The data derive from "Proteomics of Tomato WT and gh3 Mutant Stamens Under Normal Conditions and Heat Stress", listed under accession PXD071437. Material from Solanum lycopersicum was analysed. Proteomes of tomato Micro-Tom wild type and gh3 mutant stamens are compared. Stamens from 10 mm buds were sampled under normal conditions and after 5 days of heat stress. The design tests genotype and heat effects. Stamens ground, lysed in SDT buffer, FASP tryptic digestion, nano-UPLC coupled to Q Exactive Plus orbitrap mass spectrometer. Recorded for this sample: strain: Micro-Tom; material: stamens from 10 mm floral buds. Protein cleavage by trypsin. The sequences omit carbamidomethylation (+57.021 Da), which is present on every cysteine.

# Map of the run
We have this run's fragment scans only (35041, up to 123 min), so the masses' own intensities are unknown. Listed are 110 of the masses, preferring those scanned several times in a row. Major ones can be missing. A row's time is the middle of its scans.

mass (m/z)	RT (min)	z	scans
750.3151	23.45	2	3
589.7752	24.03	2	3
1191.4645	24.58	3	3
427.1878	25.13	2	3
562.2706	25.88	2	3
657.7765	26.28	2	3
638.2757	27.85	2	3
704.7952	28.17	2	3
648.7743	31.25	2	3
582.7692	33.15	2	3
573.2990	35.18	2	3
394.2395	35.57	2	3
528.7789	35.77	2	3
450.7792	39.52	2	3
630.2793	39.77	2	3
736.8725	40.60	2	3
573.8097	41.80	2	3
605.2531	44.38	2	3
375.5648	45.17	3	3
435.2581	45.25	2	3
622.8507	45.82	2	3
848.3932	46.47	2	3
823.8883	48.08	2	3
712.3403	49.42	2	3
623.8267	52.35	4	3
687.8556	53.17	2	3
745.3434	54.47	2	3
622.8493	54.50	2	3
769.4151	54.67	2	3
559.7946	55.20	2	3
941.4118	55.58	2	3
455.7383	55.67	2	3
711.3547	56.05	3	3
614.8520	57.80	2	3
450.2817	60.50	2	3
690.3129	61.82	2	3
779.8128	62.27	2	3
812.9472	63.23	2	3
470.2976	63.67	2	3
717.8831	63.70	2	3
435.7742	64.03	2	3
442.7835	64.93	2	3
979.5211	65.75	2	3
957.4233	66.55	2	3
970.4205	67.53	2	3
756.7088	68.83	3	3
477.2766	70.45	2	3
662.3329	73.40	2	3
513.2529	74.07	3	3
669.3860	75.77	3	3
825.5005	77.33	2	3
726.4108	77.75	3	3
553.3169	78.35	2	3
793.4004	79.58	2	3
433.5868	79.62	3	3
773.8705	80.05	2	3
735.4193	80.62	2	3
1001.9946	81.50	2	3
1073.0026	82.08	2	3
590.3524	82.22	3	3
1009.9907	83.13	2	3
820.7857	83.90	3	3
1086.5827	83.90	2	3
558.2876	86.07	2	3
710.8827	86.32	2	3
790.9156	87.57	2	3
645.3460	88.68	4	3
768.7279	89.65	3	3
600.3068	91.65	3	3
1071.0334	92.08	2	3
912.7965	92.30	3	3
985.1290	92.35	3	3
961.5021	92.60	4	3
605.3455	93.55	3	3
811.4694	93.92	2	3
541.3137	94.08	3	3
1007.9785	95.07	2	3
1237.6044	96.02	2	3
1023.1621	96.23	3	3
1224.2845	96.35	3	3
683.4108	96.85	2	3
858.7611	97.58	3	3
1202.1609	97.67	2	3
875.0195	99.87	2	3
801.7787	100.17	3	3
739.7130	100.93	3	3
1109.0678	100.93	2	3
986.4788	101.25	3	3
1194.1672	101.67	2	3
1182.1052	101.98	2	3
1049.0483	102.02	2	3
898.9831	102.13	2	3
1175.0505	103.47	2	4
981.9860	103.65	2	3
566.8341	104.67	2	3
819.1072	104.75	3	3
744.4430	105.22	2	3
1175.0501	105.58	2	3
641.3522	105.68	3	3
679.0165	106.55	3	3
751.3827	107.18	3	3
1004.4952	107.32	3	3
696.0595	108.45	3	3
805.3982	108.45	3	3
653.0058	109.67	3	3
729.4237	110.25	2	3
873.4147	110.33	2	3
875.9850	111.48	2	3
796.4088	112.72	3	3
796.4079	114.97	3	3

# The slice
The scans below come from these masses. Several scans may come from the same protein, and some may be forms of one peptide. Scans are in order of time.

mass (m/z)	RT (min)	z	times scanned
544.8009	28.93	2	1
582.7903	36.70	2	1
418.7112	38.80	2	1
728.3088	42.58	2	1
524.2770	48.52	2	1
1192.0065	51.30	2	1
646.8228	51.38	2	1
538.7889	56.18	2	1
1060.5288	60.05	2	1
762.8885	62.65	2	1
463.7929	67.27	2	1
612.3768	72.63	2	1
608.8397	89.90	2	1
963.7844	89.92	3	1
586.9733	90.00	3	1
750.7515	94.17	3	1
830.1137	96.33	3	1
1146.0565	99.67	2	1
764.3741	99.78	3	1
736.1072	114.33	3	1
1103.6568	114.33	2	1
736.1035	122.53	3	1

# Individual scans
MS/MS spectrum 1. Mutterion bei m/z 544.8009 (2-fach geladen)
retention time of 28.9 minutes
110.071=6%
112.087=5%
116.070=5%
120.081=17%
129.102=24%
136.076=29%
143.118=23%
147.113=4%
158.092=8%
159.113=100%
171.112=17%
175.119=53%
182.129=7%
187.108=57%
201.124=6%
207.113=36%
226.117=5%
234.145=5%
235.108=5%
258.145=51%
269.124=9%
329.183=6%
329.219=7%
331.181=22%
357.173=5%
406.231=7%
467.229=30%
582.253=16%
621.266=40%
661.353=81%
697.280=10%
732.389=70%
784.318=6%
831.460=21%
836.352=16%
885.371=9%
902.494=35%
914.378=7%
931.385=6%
Peptide: SVAVAPSATASK (0.99)
From: phosphopyruvate hydratase (A0A3Q7FQG3)
Fragment assignments: 129.10 -> y1-H2O+; 143.12 -> VA-CO internal; 147.11 -> y1+; 159.11 -> a2+; 171.11 -> VA internal; 187.11 -> b2+; 234.15 -> y2+; 258.15 -> b3+; 331.18 -> y7++; 406.23 -> y4+; 661.35 -> y7+; 732.39 -> y8+; 831.46 -> y9+; 902.49 -> y10+

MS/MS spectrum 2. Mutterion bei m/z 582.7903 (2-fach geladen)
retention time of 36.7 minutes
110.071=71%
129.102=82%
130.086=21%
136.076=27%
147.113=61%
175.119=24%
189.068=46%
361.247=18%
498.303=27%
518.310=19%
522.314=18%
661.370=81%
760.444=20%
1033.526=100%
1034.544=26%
Peptide: MGSEVYHTLK (0.99)
From: phosphopyruvate hydratase (A0A3Q7FQG3)
Fragment assignments: 110.07 -> imm. H; 129.10 -> y1-H2O+; 130.09 -> y1-NH3+; 136.08 -> imm. Y; 147.11 -> y1+; 189.07 -> b2+; 361.25 -> y3+; 498.30 -> y4+; 661.37 -> y5+; 760.44 -> y6+; 1033.53 -> y9+

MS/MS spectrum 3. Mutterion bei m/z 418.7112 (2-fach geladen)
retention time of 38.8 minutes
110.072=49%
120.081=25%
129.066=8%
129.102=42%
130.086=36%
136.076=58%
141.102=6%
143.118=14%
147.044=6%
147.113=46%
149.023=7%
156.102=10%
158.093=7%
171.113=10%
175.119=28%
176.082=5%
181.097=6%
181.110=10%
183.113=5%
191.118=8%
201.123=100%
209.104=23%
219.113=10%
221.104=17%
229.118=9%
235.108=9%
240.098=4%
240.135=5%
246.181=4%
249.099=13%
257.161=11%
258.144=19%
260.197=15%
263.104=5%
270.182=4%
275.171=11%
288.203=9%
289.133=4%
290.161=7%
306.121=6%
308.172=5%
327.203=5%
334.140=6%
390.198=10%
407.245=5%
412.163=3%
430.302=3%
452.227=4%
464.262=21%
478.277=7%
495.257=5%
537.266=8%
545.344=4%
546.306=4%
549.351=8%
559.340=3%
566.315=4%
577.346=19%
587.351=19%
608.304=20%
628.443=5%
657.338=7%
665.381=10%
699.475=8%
Peptide: DIAFDQK (0.99)
From: RuBisCO large subunit-binding protein subunit alpha, chloroplastic (LOC101265242, A0A3Q7H376)
Fragment assignments: 120.08 -> imm. F; 129.10 -> y1-H2O+; 130.09 -> y1-NH3+; 147.11 -> y1+; 201.12 -> a2+; 229.12 -> b2+; 257.16 -> y2-H2O+; 258.14 -> y2-NH3+; 275.17 -> y2+; 334.14 -> AFD internal; 390.20 -> y3+; 537.27 -> y4+; 608.30 -> y5+
Further peaks fit a co-eluting peptide: HAVVGIIK (2+, m/z 418.77): 209.10 -> b2+; 260.20 -> y2+; 308.17 -> b3+; 430.30 -> y4+; 464.26 -> b5+; 577.35 -> b6+; 628.44 -> y6+; 699.48 -> y7+

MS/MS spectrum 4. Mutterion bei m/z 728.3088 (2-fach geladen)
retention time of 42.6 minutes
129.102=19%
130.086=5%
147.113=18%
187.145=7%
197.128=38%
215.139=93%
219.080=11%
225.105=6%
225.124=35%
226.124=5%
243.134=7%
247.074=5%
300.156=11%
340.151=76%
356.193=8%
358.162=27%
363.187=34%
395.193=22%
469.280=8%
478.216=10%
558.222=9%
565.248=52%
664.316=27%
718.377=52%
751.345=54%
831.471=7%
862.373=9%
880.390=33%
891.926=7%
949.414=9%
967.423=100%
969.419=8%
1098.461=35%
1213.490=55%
Peptide: ELDMSESVSDSEK (0.99)
From: RuBisCO large subunit-binding protein subunit alpha, chloroplastic (LOC101265242, A0A3Q7H376)
Fragment assignments: 129.10 -> y1-H2O+; 130.09 -> y1-NH3+; 147.11 -> y1+; 215.14 -> a2+; 219.08 -> MS internal; 225.12 -> b2-H2O+; 243.13 -> b2+; 247.07 -> DM internal; 340.15 -> b3-H2O+; 358.16 -> b3+; 363.19 -> y3+; 478.22 -> y4+; 558.22 -> b5-H2O+; 565.25 -> y5+; 664.32 -> y6+; 751.35 -> y7+; 862.37 -> y8-H2O+; 880.39 -> y8+; 949.41 -> y9-H2O+; 967.42 -> y9+; 1098.46 -> y10+; 1213.49 -> y11+

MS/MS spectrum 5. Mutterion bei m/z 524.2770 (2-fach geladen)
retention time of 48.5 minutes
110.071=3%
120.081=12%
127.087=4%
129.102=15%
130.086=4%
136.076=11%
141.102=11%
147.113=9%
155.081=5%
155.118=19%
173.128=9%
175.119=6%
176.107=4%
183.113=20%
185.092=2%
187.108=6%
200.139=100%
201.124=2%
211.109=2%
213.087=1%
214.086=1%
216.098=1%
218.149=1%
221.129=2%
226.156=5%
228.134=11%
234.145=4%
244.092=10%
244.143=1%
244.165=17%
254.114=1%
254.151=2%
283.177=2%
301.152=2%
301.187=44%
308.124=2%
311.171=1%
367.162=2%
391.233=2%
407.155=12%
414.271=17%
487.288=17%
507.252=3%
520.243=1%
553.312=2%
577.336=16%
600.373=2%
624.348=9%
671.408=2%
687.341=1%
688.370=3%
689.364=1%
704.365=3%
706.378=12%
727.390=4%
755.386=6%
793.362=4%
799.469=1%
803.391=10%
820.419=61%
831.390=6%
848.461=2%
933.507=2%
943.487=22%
Peptide: NINEYLGPK (0.99)
From: phosphopyruvate hydratase (A0A3Q7FQG3)
Fragment assignments: 127.09 -> GP-CO internal; 129.10 -> y1-H2O+; 130.09 -> y1-NH3+; 136.08 -> imm. Y; 147.11 -> y1+; 155.08 -> GP internal; 200.14 -> a2+; 211.11 -> b2-NH3+; 216.10 -> NE-CO internal; 226.16 -> y2-H2O+; 228.13 -> b2+; 244.09 -> NE internal; 244.17 -> y2+; 283.18 -> y3-H2O+; 301.19 -> y3+; 407.16 -> NEY internal; 414.27 -> y4+; 520.24 -> INEY internal; 577.34 -> y5+; 688.37 -> y6-H2O+; 706.38 -> y6+; 803.39 -> y7-NH3+; 820.42 -> y7+; 933.51 -> y8+

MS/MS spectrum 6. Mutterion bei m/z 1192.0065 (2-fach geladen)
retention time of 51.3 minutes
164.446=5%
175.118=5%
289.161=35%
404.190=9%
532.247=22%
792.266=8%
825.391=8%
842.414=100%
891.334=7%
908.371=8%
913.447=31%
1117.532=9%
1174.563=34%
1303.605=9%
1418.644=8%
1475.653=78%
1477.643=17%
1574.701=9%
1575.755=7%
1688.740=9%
Peptide: YGQDACNVGDEGGFAPNVQDNR (0.99)
From: phosphopyruvate hydratase (A0A3Q7FQG3)
Fragment assignments: 175.12 -> y1+; 289.16 -> y2+; 404.19 -> y3+; 532.25 -> y4+; 792.27 -> b7-NH3+; 825.39 -> y7-NH3+; 842.41 -> y7+; 891.33 -> b8-NH3+; 908.37 -> b8+; 913.45 -> y8+; 1117.53 -> y10+; 1174.56 -> y11+; 1303.61 -> y12+; 1418.64 -> y13+; 1475.65 -> y14+; 1574.70 -> y15+; 1688.74 -> y16+

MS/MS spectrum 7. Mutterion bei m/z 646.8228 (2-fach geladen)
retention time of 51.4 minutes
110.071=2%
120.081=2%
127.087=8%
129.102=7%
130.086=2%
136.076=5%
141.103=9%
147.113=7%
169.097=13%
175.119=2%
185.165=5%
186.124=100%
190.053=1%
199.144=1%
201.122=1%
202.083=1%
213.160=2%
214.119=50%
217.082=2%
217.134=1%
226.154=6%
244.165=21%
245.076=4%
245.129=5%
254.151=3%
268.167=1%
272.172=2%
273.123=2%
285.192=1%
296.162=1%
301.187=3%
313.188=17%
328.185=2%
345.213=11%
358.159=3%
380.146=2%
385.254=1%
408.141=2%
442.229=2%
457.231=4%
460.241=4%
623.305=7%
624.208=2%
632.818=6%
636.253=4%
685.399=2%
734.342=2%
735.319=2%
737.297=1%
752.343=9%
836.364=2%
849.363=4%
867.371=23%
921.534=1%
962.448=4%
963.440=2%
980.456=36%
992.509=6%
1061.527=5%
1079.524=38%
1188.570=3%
Peptide: NVVLDEYDTPK (0.99)
From: RuBisCO large subunit-binding protein subunit alpha, chloroplastic (LOC101265242, A0A3Q7H376)
Fragment assignments: 129.10 -> y1-H2O+; 130.09 -> y1-NH3+; 136.08 -> imm. Y; 147.11 -> y1+; 185.17 -> VL-CO internal; 186.12 -> a2+; 199.14 -> VV internal; 213.16 -> VL internal; 214.12 -> b2+; 217.08 -> DT internal; 226.15 -> y2-H2O+; 244.17 -> y2+; 245.08 -> DE internal; 285.19 -> a3+; 296.16 -> b3-NH3+; 313.19 -> b3+; 328.19 -> y3-NH3+; 345.21 -> y3+; 358.16 -> LDE internal; 380.15 -> YDT internal; 408.14 -> DEY internal; 442.23 -> y4-H2O+; 457.23 -> VLDE internal; 460.24 -> y4+; 623.31 -> y5+; 734.34 -> y6-H2O+; 735.32 -> y6-NH3+; 752.34 -> y6+; 849.36 -> y7-H2O+; 867.37 -> y7+; 962.45 -> y8-H2O+; 963.44 -> y8-NH3+; 980.46 -> y8+; 1079.52 -> y9+

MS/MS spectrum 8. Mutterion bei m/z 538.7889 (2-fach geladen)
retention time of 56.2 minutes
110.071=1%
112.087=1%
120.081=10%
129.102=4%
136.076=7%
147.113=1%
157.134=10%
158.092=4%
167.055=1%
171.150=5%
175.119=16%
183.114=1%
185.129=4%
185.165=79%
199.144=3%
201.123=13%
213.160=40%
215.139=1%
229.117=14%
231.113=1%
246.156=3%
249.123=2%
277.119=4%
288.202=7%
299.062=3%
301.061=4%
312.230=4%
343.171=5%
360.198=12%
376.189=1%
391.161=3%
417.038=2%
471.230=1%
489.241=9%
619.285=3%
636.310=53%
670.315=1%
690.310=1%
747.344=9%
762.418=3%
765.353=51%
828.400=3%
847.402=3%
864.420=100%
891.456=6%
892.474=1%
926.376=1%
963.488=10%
Peptide: LVVEFENAR (0.99)
From: RuBisCO large subunit-binding protein subunit alpha, chloroplastic (LOC101265242, A0A3Q7H376)
Fragment assignments: 112.09 -> imm. R-NH3; 120.08 -> imm. F; 158.09 -> y1-NH3+; 171.15 -> VV-CO internal; 175.12 -> y1+; 185.17 -> a2+; 199.14 -> VV internal; 201.12 -> VE-CO internal; 213.16 -> b2+; 229.12 -> VE internal; 246.16 -> y2+; 249.12 -> EF-CO internal; 277.12 -> EF internal; 312.23 -> b3+; 343.17 -> y3-NH3+; 360.20 -> y3+; 376.19 -> VEF internal; 391.16 -> FEN internal; 471.23 -> y4-H2O+; 489.24 -> y4+; 619.29 -> y5-NH3+; 636.31 -> y5+; 747.34 -> y6-H2O+; 765.35 -> y6+; 847.40 -> y7-NH3+; 864.42 -> y7+; 963.49 -> y8+

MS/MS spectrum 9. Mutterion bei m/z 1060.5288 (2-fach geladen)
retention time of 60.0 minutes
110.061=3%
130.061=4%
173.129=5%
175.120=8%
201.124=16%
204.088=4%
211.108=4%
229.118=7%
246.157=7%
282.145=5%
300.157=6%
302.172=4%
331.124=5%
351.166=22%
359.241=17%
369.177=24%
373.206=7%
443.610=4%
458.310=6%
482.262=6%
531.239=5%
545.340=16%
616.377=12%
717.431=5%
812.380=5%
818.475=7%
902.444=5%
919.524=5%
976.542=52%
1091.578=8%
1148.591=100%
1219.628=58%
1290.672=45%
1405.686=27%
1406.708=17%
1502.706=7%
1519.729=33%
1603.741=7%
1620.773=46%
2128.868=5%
Peptide: EVASLTNDAAGDGTTTASVLAR (0.99)
From: RuBisCO large subunit-binding protein subunit alpha, chloroplastic (LOC101265242, A0A3Q7H376)
Fragment assignments: 175.12 -> y1+; 201.12 -> a2+; 211.11 -> b2-H2O+; 229.12 -> b2+; 246.16 -> y2+; 282.15 -> b3-H2O+; 300.16 -> b3+; 302.17 -> SLT internal; 331.12 -> TND internal; 359.24 -> y3+; 369.18 -> b4-H2O+; 373.21 -> ASLT internal; 458.31 -> y4+; 482.26 -> b5-H2O+; 545.34 -> y5+; 616.38 -> y6+; 717.43 -> y7+; 812.38 -> b8-H2O+; 818.48 -> y8+; 902.44 -> y19-NH3++; 919.52 -> y9+; 976.54 -> y10+; 1091.58 -> y11+; 1148.59 -> y12+; 1219.63 -> y13+; 1290.67 -> y14+; 1405.69 -> y15+; 1502.71 -> y16-NH3+; 1519.73 -> y16+; 1603.74 -> y17-NH3+; 1620.77 -> y17+

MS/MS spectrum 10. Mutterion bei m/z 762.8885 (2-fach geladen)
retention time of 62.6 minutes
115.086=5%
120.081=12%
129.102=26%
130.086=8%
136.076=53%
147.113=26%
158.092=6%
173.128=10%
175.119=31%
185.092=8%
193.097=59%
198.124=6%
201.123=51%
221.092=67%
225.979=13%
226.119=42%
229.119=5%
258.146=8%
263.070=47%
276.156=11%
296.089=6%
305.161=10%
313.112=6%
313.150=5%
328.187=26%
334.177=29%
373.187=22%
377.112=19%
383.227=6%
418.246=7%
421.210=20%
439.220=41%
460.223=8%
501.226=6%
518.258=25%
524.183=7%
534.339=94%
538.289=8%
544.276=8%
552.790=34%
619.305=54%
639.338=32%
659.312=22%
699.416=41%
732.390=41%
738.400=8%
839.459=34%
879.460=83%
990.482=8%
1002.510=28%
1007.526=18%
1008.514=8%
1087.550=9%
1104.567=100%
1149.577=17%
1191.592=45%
Peptide: GYISPQFITNQEK (0.99)
From: RuBisCO large subunit-binding protein subunit alpha, chloroplastic (LOC101265242, A0A3Q7H376)
Fragment assignments: 120.08 -> imm. F; 129.10 -> y1-H2O+; 130.09 -> y1-NH3+; 136.08 -> imm. Y; 147.11 -> y1+; 173.13 -> IS-CO internal; 185.09 -> SP internal; 193.10 -> a2+; 198.12 -> PQ-CO internal; 201.12 -> IS internal; 221.09 -> b2+; 226.12 -> PQ internal; 258.15 -> y2-H2O+; 276.16 -> y2+; 313.15 -> SPQ internal; 334.18 -> b3+; 373.19 -> PQF internal; 421.21 -> b4+; 460.22 -> SPQF internal; 501.23 -> y4-NH3+; 518.26 -> b5+; 544.28 -> y9-NH3++; 552.79 -> y9++; 619.31 -> y5+; 732.39 -> y6+; 879.46 -> y7+; 990.48 -> b9-NH3+; 1007.53 -> b9+; 1087.55 -> y9-NH3+; 1104.57 -> y9+; 1191.59 -> y10+

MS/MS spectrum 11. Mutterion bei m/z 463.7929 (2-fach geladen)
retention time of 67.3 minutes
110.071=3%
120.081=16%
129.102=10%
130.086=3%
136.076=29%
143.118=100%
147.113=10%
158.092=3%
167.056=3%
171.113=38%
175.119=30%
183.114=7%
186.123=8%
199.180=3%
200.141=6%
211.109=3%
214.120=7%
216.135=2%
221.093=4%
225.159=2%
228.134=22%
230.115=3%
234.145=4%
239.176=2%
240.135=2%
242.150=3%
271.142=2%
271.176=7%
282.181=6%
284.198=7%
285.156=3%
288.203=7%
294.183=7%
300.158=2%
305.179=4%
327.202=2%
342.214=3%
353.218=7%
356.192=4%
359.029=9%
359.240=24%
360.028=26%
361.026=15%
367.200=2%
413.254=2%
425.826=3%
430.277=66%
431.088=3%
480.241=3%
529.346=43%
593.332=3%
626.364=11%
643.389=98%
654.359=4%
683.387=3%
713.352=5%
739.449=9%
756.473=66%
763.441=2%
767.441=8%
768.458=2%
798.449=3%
Peptide: GILNVAAIR (0.99)
From: RuBisCO large subunit-binding protein subunit alpha, chloroplastic (LOC101265242, A0A3Q7H376)
Fragment assignments: 143.12 -> a2+; 158.09 -> y1-NH3+; 171.11 -> b2+; 175.12 -> y1+; 186.12 -> NV-CO internal; 200.14 -> LN-CO internal; 214.12 -> NV internal; 228.13 -> LN internal; 242.15 -> VAA internal; 271.18 -> y2-NH3+; 284.20 -> b3+; 285.16 -> NVA internal; 288.20 -> y2+; 327.20 -> LNV internal; 342.21 -> y3-NH3+; 356.19 -> NVAA internal; 359.24 -> y3+; 413.25 -> y4-NH3+; 430.28 -> y4+; 529.35 -> y5+; 626.36 -> y6-NH3+; 643.39 -> y6+; 739.45 -> y7-NH3+; 756.47 -> y7+

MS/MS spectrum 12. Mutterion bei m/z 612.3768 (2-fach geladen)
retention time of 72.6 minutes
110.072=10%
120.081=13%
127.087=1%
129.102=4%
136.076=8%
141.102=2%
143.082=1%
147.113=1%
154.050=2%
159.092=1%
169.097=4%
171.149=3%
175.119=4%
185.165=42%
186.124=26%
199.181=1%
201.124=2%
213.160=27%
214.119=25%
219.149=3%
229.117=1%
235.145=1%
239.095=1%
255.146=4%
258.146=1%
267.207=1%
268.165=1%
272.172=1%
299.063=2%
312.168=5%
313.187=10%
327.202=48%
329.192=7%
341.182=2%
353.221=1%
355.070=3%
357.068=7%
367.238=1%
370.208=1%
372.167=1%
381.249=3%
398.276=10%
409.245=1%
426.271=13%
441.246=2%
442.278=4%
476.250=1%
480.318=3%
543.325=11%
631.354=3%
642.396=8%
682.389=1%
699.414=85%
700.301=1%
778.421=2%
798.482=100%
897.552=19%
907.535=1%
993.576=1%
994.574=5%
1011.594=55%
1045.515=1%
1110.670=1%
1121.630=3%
Peptide: LVNVVGVTLGPR (0.99)
From: RuBisCO large subunit-binding protein subunit alpha, chloroplastic (LOC101265242, A0A3Q7H376)
Fragment assignments: 175.12 -> y1+; 185.17 -> a2+; 186.12 -> VN-CO internal; 201.12 -> VT internal; 213.16 -> b2+; 214.12 -> VN internal; 255.15 -> y2-NH3+; 258.15 -> GVT internal; 268.17 -> LGP internal; 272.17 -> y2+; 312.17 -> y3-NH3+; 313.19 -> y6-NH3++; 327.20 -> b3+; 329.19 -> y3+; 370.21 -> NVVG internal; 398.28 -> a4+; 409.25 -> b4-NH3+; 426.27 -> b4+; 442.28 -> y4+; 543.33 -> y5+; 642.40 -> y6+; 682.39 -> y7-NH3+; 699.41 -> y7+; 798.48 -> y8+; 897.55 -> y9+; 993.58 -> y10-H2O+; 994.57 -> y10-NH3+; 1011.59 -> y10+; 1110.67 -> y11+

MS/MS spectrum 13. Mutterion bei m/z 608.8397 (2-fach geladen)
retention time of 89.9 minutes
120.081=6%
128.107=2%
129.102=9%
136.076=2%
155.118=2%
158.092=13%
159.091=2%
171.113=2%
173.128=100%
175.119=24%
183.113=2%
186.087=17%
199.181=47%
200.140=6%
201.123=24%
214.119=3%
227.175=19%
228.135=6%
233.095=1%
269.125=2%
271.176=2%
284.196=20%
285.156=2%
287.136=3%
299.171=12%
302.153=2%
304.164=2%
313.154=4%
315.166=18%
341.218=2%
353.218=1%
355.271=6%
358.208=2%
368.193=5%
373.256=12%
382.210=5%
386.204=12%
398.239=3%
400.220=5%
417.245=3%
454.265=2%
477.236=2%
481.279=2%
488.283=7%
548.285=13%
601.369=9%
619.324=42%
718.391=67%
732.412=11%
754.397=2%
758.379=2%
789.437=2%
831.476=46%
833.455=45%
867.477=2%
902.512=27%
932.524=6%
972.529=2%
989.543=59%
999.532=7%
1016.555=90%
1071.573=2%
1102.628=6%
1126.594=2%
Peptide: TVNALVAMLER (0.99)
From: RuBisCO large subunit-binding protein subunit alpha, chloroplastic (LOC101265242, A0A3Q7H376)
Fragment assignments: 158.09 -> y1-NH3+; 171.11 -> VA internal; 173.13 -> a2+; 175.12 -> y1+; 183.11 -> b2-H2O+; 186.09 -> NA internal; 201.12 -> b2+; 214.12 -> VN internal; 285.16 -> VNA internal; 287.14 -> y2-NH3+; 299.17 -> NAL internal; 302.15 -> VAM internal; 304.16 -> y2+; 315.17 -> b3+; 358.21 -> a4+; 368.19 -> b4-H2O+; 386.20 -> b4+; 398.24 -> VNAL internal; 400.22 -> y3-NH3+; 417.25 -> y3+; 481.28 -> b5-H2O+; 548.29 -> y4+; 619.32 -> y5+; 718.39 -> y6+; 831.48 -> y7+; 902.51 -> y8+; 999.53 -> y9-NH3+; 1016.56 -> y9+
Further peaks fit a co-eluting peptide: LLGVTMLDVVR (2+, m/z 608.36): 227.18 -> b2+; 284.20 -> b3+; 373.26 -> y3+; 488.28 -> y4+; 601.37 -> y5+; 732.41 -> y6+; 833.46 -> y7+; 932.52 -> y8+; 989.54 -> y9+; 1102.63 -> y10+

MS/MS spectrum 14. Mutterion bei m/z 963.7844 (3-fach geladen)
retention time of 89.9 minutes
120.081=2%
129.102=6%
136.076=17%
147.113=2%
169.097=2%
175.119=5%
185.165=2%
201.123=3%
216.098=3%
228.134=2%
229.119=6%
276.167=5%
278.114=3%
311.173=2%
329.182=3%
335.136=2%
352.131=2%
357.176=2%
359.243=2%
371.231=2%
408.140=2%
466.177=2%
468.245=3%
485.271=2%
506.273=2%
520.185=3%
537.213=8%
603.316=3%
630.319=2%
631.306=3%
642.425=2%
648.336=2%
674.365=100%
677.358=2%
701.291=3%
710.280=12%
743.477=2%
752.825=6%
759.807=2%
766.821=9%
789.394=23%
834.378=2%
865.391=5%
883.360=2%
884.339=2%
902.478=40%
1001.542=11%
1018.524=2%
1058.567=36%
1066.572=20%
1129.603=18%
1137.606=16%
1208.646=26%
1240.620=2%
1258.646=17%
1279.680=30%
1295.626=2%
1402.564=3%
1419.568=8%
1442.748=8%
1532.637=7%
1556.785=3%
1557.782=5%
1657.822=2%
Peptide: MGYNAMTDKYEDLVEAGVIDPAMVTR (0.99)
From: RuBisCO large subunit-binding protein subunit alpha, chloroplastic (LOC101265242, A0A3Q7H376)
Fragment assignments: 136.08 -> imm. Y; 169.10 -> PA internal; 175.12 -> y1+; 201.12 -> VT internal; 228.13 -> AGV internal; 229.12 -> DL internal; 276.17 -> y2+; 278.11 -> YN internal; 335.14 -> GYN internal; 352.13 -> b3+; 357.18 -> VEAG internal; 408.14 -> YED internal; 466.18 -> b4+; 506.27 -> y4+; 520.19 -> b5-NH3+; 537.21 -> b5+; 674.37 -> y6+; 710.28 -> b12++; 766.82 -> b13++; 789.39 -> y7+; 902.48 -> y8+; 1001.54 -> y9+; 1058.57 -> y10+; 1129.60 -> y11+; 1240.62 -> y12-H2O+; 1258.65 -> y12+; 1419.57 -> b12+; 1532.64 -> b13+
Further peaks fit a co-eluting peptide: VGLTNYAAAYCTGLLLAR (2+, m/z 964.01): 359.24 -> y3+; 371.23 -> b4+; 485.27 -> b5+; 642.43 -> y6+; 648.34 -> b6+; 743.48 -> y7+; 1066.57 -> y9+; 1137.61 -> y10+; 1208.65 -> y11+; 1279.68 -> y12+; 1442.75 -> y13+; 1556.79 -> y14+

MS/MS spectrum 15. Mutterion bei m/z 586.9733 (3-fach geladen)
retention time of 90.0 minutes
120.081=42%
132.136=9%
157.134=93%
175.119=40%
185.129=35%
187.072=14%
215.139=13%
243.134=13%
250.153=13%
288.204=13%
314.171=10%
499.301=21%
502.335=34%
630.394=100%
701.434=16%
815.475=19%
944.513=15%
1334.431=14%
Peptide: AIELADAMENAGATLIR (0.99)
From: RuBisCO large subunit-binding protein subunit alpha, chloroplastic (LOC101265242, A0A3Q7H376)
Fragment assignments: 157.13 -> a2+; 175.12 -> y1+; 185.13 -> b2+; 187.07 -> AD internal; 215.14 -> TL internal; 243.13 -> IE internal; 288.20 -> y2+; 314.17 -> b3+; 502.34 -> y4+; 630.39 -> y6+; 701.43 -> y7+; 815.48 -> y8+; 944.51 -> y9+

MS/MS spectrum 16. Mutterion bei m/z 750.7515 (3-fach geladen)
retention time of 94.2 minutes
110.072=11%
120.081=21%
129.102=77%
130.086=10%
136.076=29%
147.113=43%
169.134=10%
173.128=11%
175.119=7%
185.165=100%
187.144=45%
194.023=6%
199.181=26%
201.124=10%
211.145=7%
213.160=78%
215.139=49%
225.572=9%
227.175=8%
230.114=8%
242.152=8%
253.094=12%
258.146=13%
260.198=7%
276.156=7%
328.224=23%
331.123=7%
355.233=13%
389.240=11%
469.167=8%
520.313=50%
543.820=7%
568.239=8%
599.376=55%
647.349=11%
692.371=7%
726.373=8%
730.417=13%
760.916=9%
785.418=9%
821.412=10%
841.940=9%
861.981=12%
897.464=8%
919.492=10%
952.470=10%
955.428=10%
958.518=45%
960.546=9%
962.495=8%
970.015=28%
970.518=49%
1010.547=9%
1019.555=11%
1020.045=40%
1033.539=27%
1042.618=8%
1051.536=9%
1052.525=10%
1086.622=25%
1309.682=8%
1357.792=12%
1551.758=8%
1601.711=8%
Peptide: VLVTDHDISAIKDIMPLLEK (0.99)
From: RuBisCO large subunit-binding protein subunit alpha, chloroplastic (LOC101265242, A0A3Q7H376)
Fragment assignments: 110.07 -> imm. H; 129.10 -> y1-H2O+; 130.09 -> y1-NH3+; 147.11 -> y1+; 173.13 -> VT-CO internal; 185.17 -> a2+; 199.18 -> LL-CO internal; 201.12 -> VT internal; 211.15 -> PL internal; 213.16 -> b2+; 227.18 -> LL internal; 253.09 -> DH internal; 258.15 -> y2-H2O+; 276.16 -> y2+; 389.24 -> y3+; 469.17 -> TDHD internal; 543.82 -> y9++; 599.38 -> y5+; 647.35 -> b6-H2O+; 730.42 -> y6+; 760.92 -> b14++; 861.98 -> y15++; 919.49 -> y16++; 958.52 -> y8+; 962.50 -> b9-H2O+; 970.02 -> y17++; 970.52 -> y17++ isotope; 1010.55 -> y18-H2O++; 1019.56 -> y18++; 1033.54 -> b10-H2O+; 1051.54 -> b10+; 1086.62 -> y9+; 1357.79 -> y12+

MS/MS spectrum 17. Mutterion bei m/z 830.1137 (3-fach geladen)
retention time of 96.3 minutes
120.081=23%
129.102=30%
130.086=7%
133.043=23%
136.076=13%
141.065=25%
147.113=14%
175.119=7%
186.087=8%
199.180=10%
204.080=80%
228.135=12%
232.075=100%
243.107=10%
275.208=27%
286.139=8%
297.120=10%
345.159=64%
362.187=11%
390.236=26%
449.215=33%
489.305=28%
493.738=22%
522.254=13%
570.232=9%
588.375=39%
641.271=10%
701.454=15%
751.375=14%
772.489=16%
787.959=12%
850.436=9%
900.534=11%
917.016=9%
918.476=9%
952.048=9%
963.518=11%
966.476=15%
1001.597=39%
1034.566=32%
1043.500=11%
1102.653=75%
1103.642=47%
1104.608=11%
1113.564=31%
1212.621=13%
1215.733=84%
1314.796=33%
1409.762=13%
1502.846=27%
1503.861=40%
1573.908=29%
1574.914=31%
Peptide: CALQNAASVAGMVLTTQAIVVDKK (0.99)
From: RuBisCO large subunit-binding protein subunit alpha, chloroplastic (LOC101265242, A0A3Q7H376)
Fragment assignments: 129.10 -> y1-H2O+; 130.09 -> y1-NH3+; 133.04 -> a1+; 147.11 -> y1+; 186.09 -> NA internal; 204.08 -> a2+; 228.14 -> VAG internal; 232.08 -> b2+; 243.11 -> QN internal; 275.21 -> y2+; 345.16 -> b3+; 390.24 -> y3+; 489.31 -> y4+; 570.23 -> b5-NH3+; 588.38 -> y5+; 641.27 -> b6-NH3+; 701.45 -> y6+; 772.49 -> y7+; 1001.60 -> y9+; 1043.50 -> b11+; 1102.65 -> y10+; 1215.73 -> y11+; 1314.80 -> y12+; 1502.85 -> y14+; 1503.86 -> y14+ isotope; 1573.91 -> y15+; 1574.91 -> y15+ isotope

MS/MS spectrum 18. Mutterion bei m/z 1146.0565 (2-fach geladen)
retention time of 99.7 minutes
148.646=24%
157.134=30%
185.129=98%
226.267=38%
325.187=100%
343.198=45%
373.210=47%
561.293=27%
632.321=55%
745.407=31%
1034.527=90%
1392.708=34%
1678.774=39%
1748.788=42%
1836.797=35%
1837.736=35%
Peptide: AIASISAGNDDEIGTMIADAIDK (0.90)
From: RuBisCO large subunit-binding protein subunit alpha, chloroplastic (LOC101265242, A0A3Q7H376)
Fragment assignments: 157.13 -> a2+; 185.13 -> b2+; 325.19 -> b4-H2O+; 343.20 -> b4+; 561.29 -> y5+; 632.32 -> y6+; 745.41 -> y7+; 1034.53 -> y10+; 1748.79 -> y17+

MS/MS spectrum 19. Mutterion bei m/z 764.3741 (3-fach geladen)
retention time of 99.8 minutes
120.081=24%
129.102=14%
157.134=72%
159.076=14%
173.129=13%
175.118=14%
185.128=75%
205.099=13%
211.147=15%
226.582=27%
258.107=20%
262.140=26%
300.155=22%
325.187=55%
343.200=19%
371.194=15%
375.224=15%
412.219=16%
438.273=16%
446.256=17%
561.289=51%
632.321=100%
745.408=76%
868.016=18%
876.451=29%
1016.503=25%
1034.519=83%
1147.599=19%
The same neutral mass as scan 18, at another charge and at about the same time. Shared peaks include that scan's b2+, b4+, y5+, y6+, y7+ and y10+.
Peptide: AIASISAGNDDEIGTMIADAIDK (0.99)
From: RuBisCO large subunit-binding protein subunit alpha, chloroplastic (LOC101265242, A0A3Q7H376)
Fragment assignments: 129.10 -> y1-H2O+; 157.13 -> a2+; 159.08 -> AS internal; 185.13 -> b2+; 258.11 -> ADA internal; 262.14 -> y2+; 300.16 -> EIG internal; 325.19 -> b4-H2O+; 343.20 -> b4+; 371.19 -> IADA internal; 375.22 -> y3+; 438.27 -> b5-H2O+; 446.26 -> y4+; 561.29 -> y5+; 632.32 -> y6+; 745.41 -> y7+; 876.45 -> y8+; 1016.50 -> y10-H2O+; 1034.52 -> y10+; 1147.60 -> y11+

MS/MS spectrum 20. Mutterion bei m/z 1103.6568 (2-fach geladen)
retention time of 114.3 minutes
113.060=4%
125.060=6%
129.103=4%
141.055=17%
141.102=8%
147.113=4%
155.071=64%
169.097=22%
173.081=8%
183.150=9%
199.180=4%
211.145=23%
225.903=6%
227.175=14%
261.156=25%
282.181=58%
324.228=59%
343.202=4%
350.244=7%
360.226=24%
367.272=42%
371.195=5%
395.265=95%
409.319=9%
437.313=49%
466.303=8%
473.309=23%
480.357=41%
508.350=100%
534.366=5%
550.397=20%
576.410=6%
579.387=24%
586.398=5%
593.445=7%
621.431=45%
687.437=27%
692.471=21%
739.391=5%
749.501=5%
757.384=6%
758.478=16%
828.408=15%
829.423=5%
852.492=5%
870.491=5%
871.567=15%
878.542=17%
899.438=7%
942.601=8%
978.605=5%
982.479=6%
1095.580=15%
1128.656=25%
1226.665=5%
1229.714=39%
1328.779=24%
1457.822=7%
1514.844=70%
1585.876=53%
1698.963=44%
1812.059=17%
Peptide: APLLIIAGEVTGEALATLIVNK (0.99)
From: RuBisCO large subunit-binding protein subunit alpha, chloroplastic (LOC101265242, A0A3Q7H376)
Fragment assignments: 129.10 -> y1-H2O+; 141.10 -> a2+; 147.11 -> y1+; 169.10 -> b2+; 183.15 -> PL-CO internal; 199.18 -> LL-CO internal; 211.15 -> PL internal; 227.18 -> LL internal; 261.16 -> y2+; 282.18 -> b3+; 324.23 -> PLL internal; 343.20 -> y3-NH3+; 360.23 -> y3+; 367.27 -> a4+; 371.20 -> IAGE internal; 395.27 -> b4+; 437.31 -> PLLI internal; 473.31 -> y4+; 480.36 -> a5+; 508.35 -> b5+; 550.40 -> PLLII internal; 586.40 -> y5+; 621.43 -> b6+; 687.44 -> y6+; 692.47 -> b7+; 749.50 -> b8+; 758.48 -> y7+; 871.57 -> y8+; 878.54 -> b9+; 942.60 -> y9+; 1128.66 -> y11+; 1229.71 -> y12+; 1328.78 -> y13+; 1457.82 -> y14+; 1514.84 -> y15+; 1585.88 -> y16+; 1698.96 -> y17+; 1812.06 -> y18+

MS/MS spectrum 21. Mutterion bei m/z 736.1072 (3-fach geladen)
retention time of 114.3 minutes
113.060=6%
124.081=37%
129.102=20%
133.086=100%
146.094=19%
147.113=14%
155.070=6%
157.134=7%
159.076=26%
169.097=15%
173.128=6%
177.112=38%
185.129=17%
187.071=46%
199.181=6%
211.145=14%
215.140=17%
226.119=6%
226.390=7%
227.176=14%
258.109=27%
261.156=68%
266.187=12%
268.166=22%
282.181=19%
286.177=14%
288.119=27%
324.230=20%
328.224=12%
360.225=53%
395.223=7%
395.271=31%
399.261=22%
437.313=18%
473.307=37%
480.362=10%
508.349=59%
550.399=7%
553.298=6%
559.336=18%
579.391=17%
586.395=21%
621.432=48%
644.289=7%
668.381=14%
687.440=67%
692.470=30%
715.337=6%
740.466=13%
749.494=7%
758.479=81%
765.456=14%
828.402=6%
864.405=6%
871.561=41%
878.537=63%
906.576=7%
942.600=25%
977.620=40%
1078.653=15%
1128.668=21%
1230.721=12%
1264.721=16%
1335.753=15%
The same neutral mass as scan 20, in a different charge state and at about the same time. Recurring here: that scan's y3+, y4+, y5+, y6+, y7+, y8+, y9+ and y11+.
Peptide: APLLIIAGEVTGEALATLIVNK (0.98)
From: RuBisCO large subunit-binding protein subunit alpha, chloroplastic (LOC101265242, A0A3Q7H376)
Fragment assignments: 129.10 -> y1-H2O+; 147.11 -> y1+; 157.13 -> IA-CO internal; 159.08 -> TG internal; 169.10 -> b2+; 185.13 -> IA internal; 187.07 -> GE internal; 199.18 -> LL-CO internal; 211.15 -> PL internal; 215.14 -> TL internal; 227.18 -> LL internal; 258.11 -> AGE internal; 261.16 -> y2+; 268.17 -> LAT-H2O internal; 282.18 -> b3+; 286.18 -> LAT internal; 288.12 -> TGE internal; 324.23 -> PLL internal; 328.22 -> TLI internal; 360.23 -> y3+; 399.26 -> LATL internal; 437.31 -> PLLI internal; 473.31 -> y4+; 508.35 -> b5+; 550.40 -> PLLII internal; 586.40 -> y5+; 621.43 -> b6+; 687.44 -> y6+; 692.47 -> b7+; 740.47 -> y7-H2O+; 749.49 -> b8+; 758.48 -> y7+; 871.56 -> y8+; 878.54 -> b9+; 942.60 -> y9+; 1078.65 -> b11+; 1128.67 -> y11+; 1264.72 -> b13+; 1335.75 -> b14+

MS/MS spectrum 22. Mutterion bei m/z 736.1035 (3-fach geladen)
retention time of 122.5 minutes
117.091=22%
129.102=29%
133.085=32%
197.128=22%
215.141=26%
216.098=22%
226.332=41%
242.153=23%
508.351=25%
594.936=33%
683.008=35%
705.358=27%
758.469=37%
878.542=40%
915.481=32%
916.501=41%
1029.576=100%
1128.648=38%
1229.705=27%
The same neutral mass as scan 20, in a different charge state, but 8 min later. The peaks in common include scan 20's b5+, b9+, y7+, y11+ and y12+.
Peptide: APLLIIAGEVTGEALATLIVNK (0.60)
From: RuBisCO large subunit-binding protein subunit alpha, chloroplastic (LOC101265242, A0A3Q7H376), if the peptide is right
Fragment assignments: 129.10 -> y1-H2O+; 508.35 -> b5+; 758.47 -> y7+; 878.54 -> b9+; 1128.65 -> y11+; 1229.71 -> y12+

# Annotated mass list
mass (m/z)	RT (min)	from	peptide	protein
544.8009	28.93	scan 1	SVAVAPSATASK	phosphopyruvate hydratase (A0A3Q7FQG3)
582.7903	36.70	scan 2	MGSEVYHTLK	phosphopyruvate hydratase (A0A3Q7FQG3)
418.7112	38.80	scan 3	DIAFDQK	RuBisCO large subunit-binding protein subunit alpha, chloroplastic (A0A3Q7H376)
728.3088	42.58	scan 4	ELDMSESVSDSEK	RuBisCO large subunit-binding protein subunit alpha, chloroplastic (A0A3Q7H376)
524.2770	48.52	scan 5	NINEYLGPK	phosphopyruvate hydratase (A0A3Q7FQG3)
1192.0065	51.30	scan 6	YGQDACNVGDEGGFAPNVQDNR	phosphopyruvate hydratase (A0A3Q7FQG3)
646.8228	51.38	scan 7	NVVLDEYDTPK	RuBisCO large subunit-binding protein subunit alpha, chloroplastic (A0A3Q7H376)
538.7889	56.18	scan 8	LVVEFENAR	RuBisCO large subunit-binding protein subunit alpha, chloroplastic (A0A3Q7H376)
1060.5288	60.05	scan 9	EVASLTNDAAGDGTTTASVLAR	RuBisCO large subunit-binding protein subunit alpha, chloroplastic (A0A3Q7H376)
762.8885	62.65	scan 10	GYISPQFITNQEK	RuBisCO large subunit-binding protein subunit alpha, chloroplastic (A0A3Q7H376)
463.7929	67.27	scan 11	GILNVAAIR	RuBisCO large subunit-binding protein subunit alpha, chloroplastic (A0A3Q7H376)
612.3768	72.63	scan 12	LVNVVGVTLGPR	RuBisCO large subunit-binding protein subunit alpha, chloroplastic (A0A3Q7H376)
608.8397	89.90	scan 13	TVNALVAMLER	RuBisCO large subunit-binding protein subunit alpha, chloroplastic (A0A3Q7H376)
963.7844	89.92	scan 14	MGYNAMTDKYEDLVEAGVIDPAMVTR	RuBisCO large subunit-binding protein subunit alpha, chloroplastic (A0A3Q7H376)
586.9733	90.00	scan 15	AIELADAMENAGATLIR	RuBisCO large subunit-binding protein subunit alpha, chloroplastic (A0A3Q7H376)
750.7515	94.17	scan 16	VLVTDHDISAIKDIMPLLEK	RuBisCO large subunit-binding protein subunit alpha, chloroplastic (A0A3Q7H376)
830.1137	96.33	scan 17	CALQNAASVAGMVLTTQAIVVDKK	RuBisCO large subunit-binding protein subunit alpha, chloroplastic (A0A3Q7H376)
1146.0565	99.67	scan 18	AIASISAGNDDEIGTMIADAIDK	RuBisCO large subunit-binding protein subunit alpha, chloroplastic (A0A3Q7H376)
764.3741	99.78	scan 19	AIASISAGNDDEIGTMIADAIDK	RuBisCO large subunit-binding protein subunit alpha, chloroplastic (A0A3Q7H376)
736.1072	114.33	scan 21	APLLIIAGEVTGEALATLIVNK	RuBisCO large subunit-binding protein subunit alpha, chloroplastic (A0A3Q7H376)
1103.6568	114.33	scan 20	APLLIIAGEVTGEALATLIVNK	RuBisCO large subunit-binding protein subunit alpha, chloroplastic (A0A3Q7H376)
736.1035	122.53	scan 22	APLLIIAGEVTGEALATLIVNK (uncertain)	RuBisCO large subunit-binding protein subunit alpha, chloroplastic (A0A3Q7H376), if the peptide is right

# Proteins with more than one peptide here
- Scans 1, 2, 5 and 6: 4 peptides of phosphopyruvate hydratase (A0A3Q7FQG3). These scans cover residues 44-55, 126-134, 240-249 and 256-277 of its 488 residues.
- Scans 3, 4, 7, 8, 9, 10, 11, 12, 13, 14, 15, 16, 17, 18, 19, 20 and 21: 15 peptides of RuBisCO large subunit-binding protein subunit alpha, chloroplastic (LOC101265242, A0A3Q7H376). These scans cover residues 84-90, 102-113, 116-126, 137-175, 201-211, 224-246, 276-317, 323-344, 347-355, 430-442 and 556-605 of its 621 residues. Scan 22 may belong here too.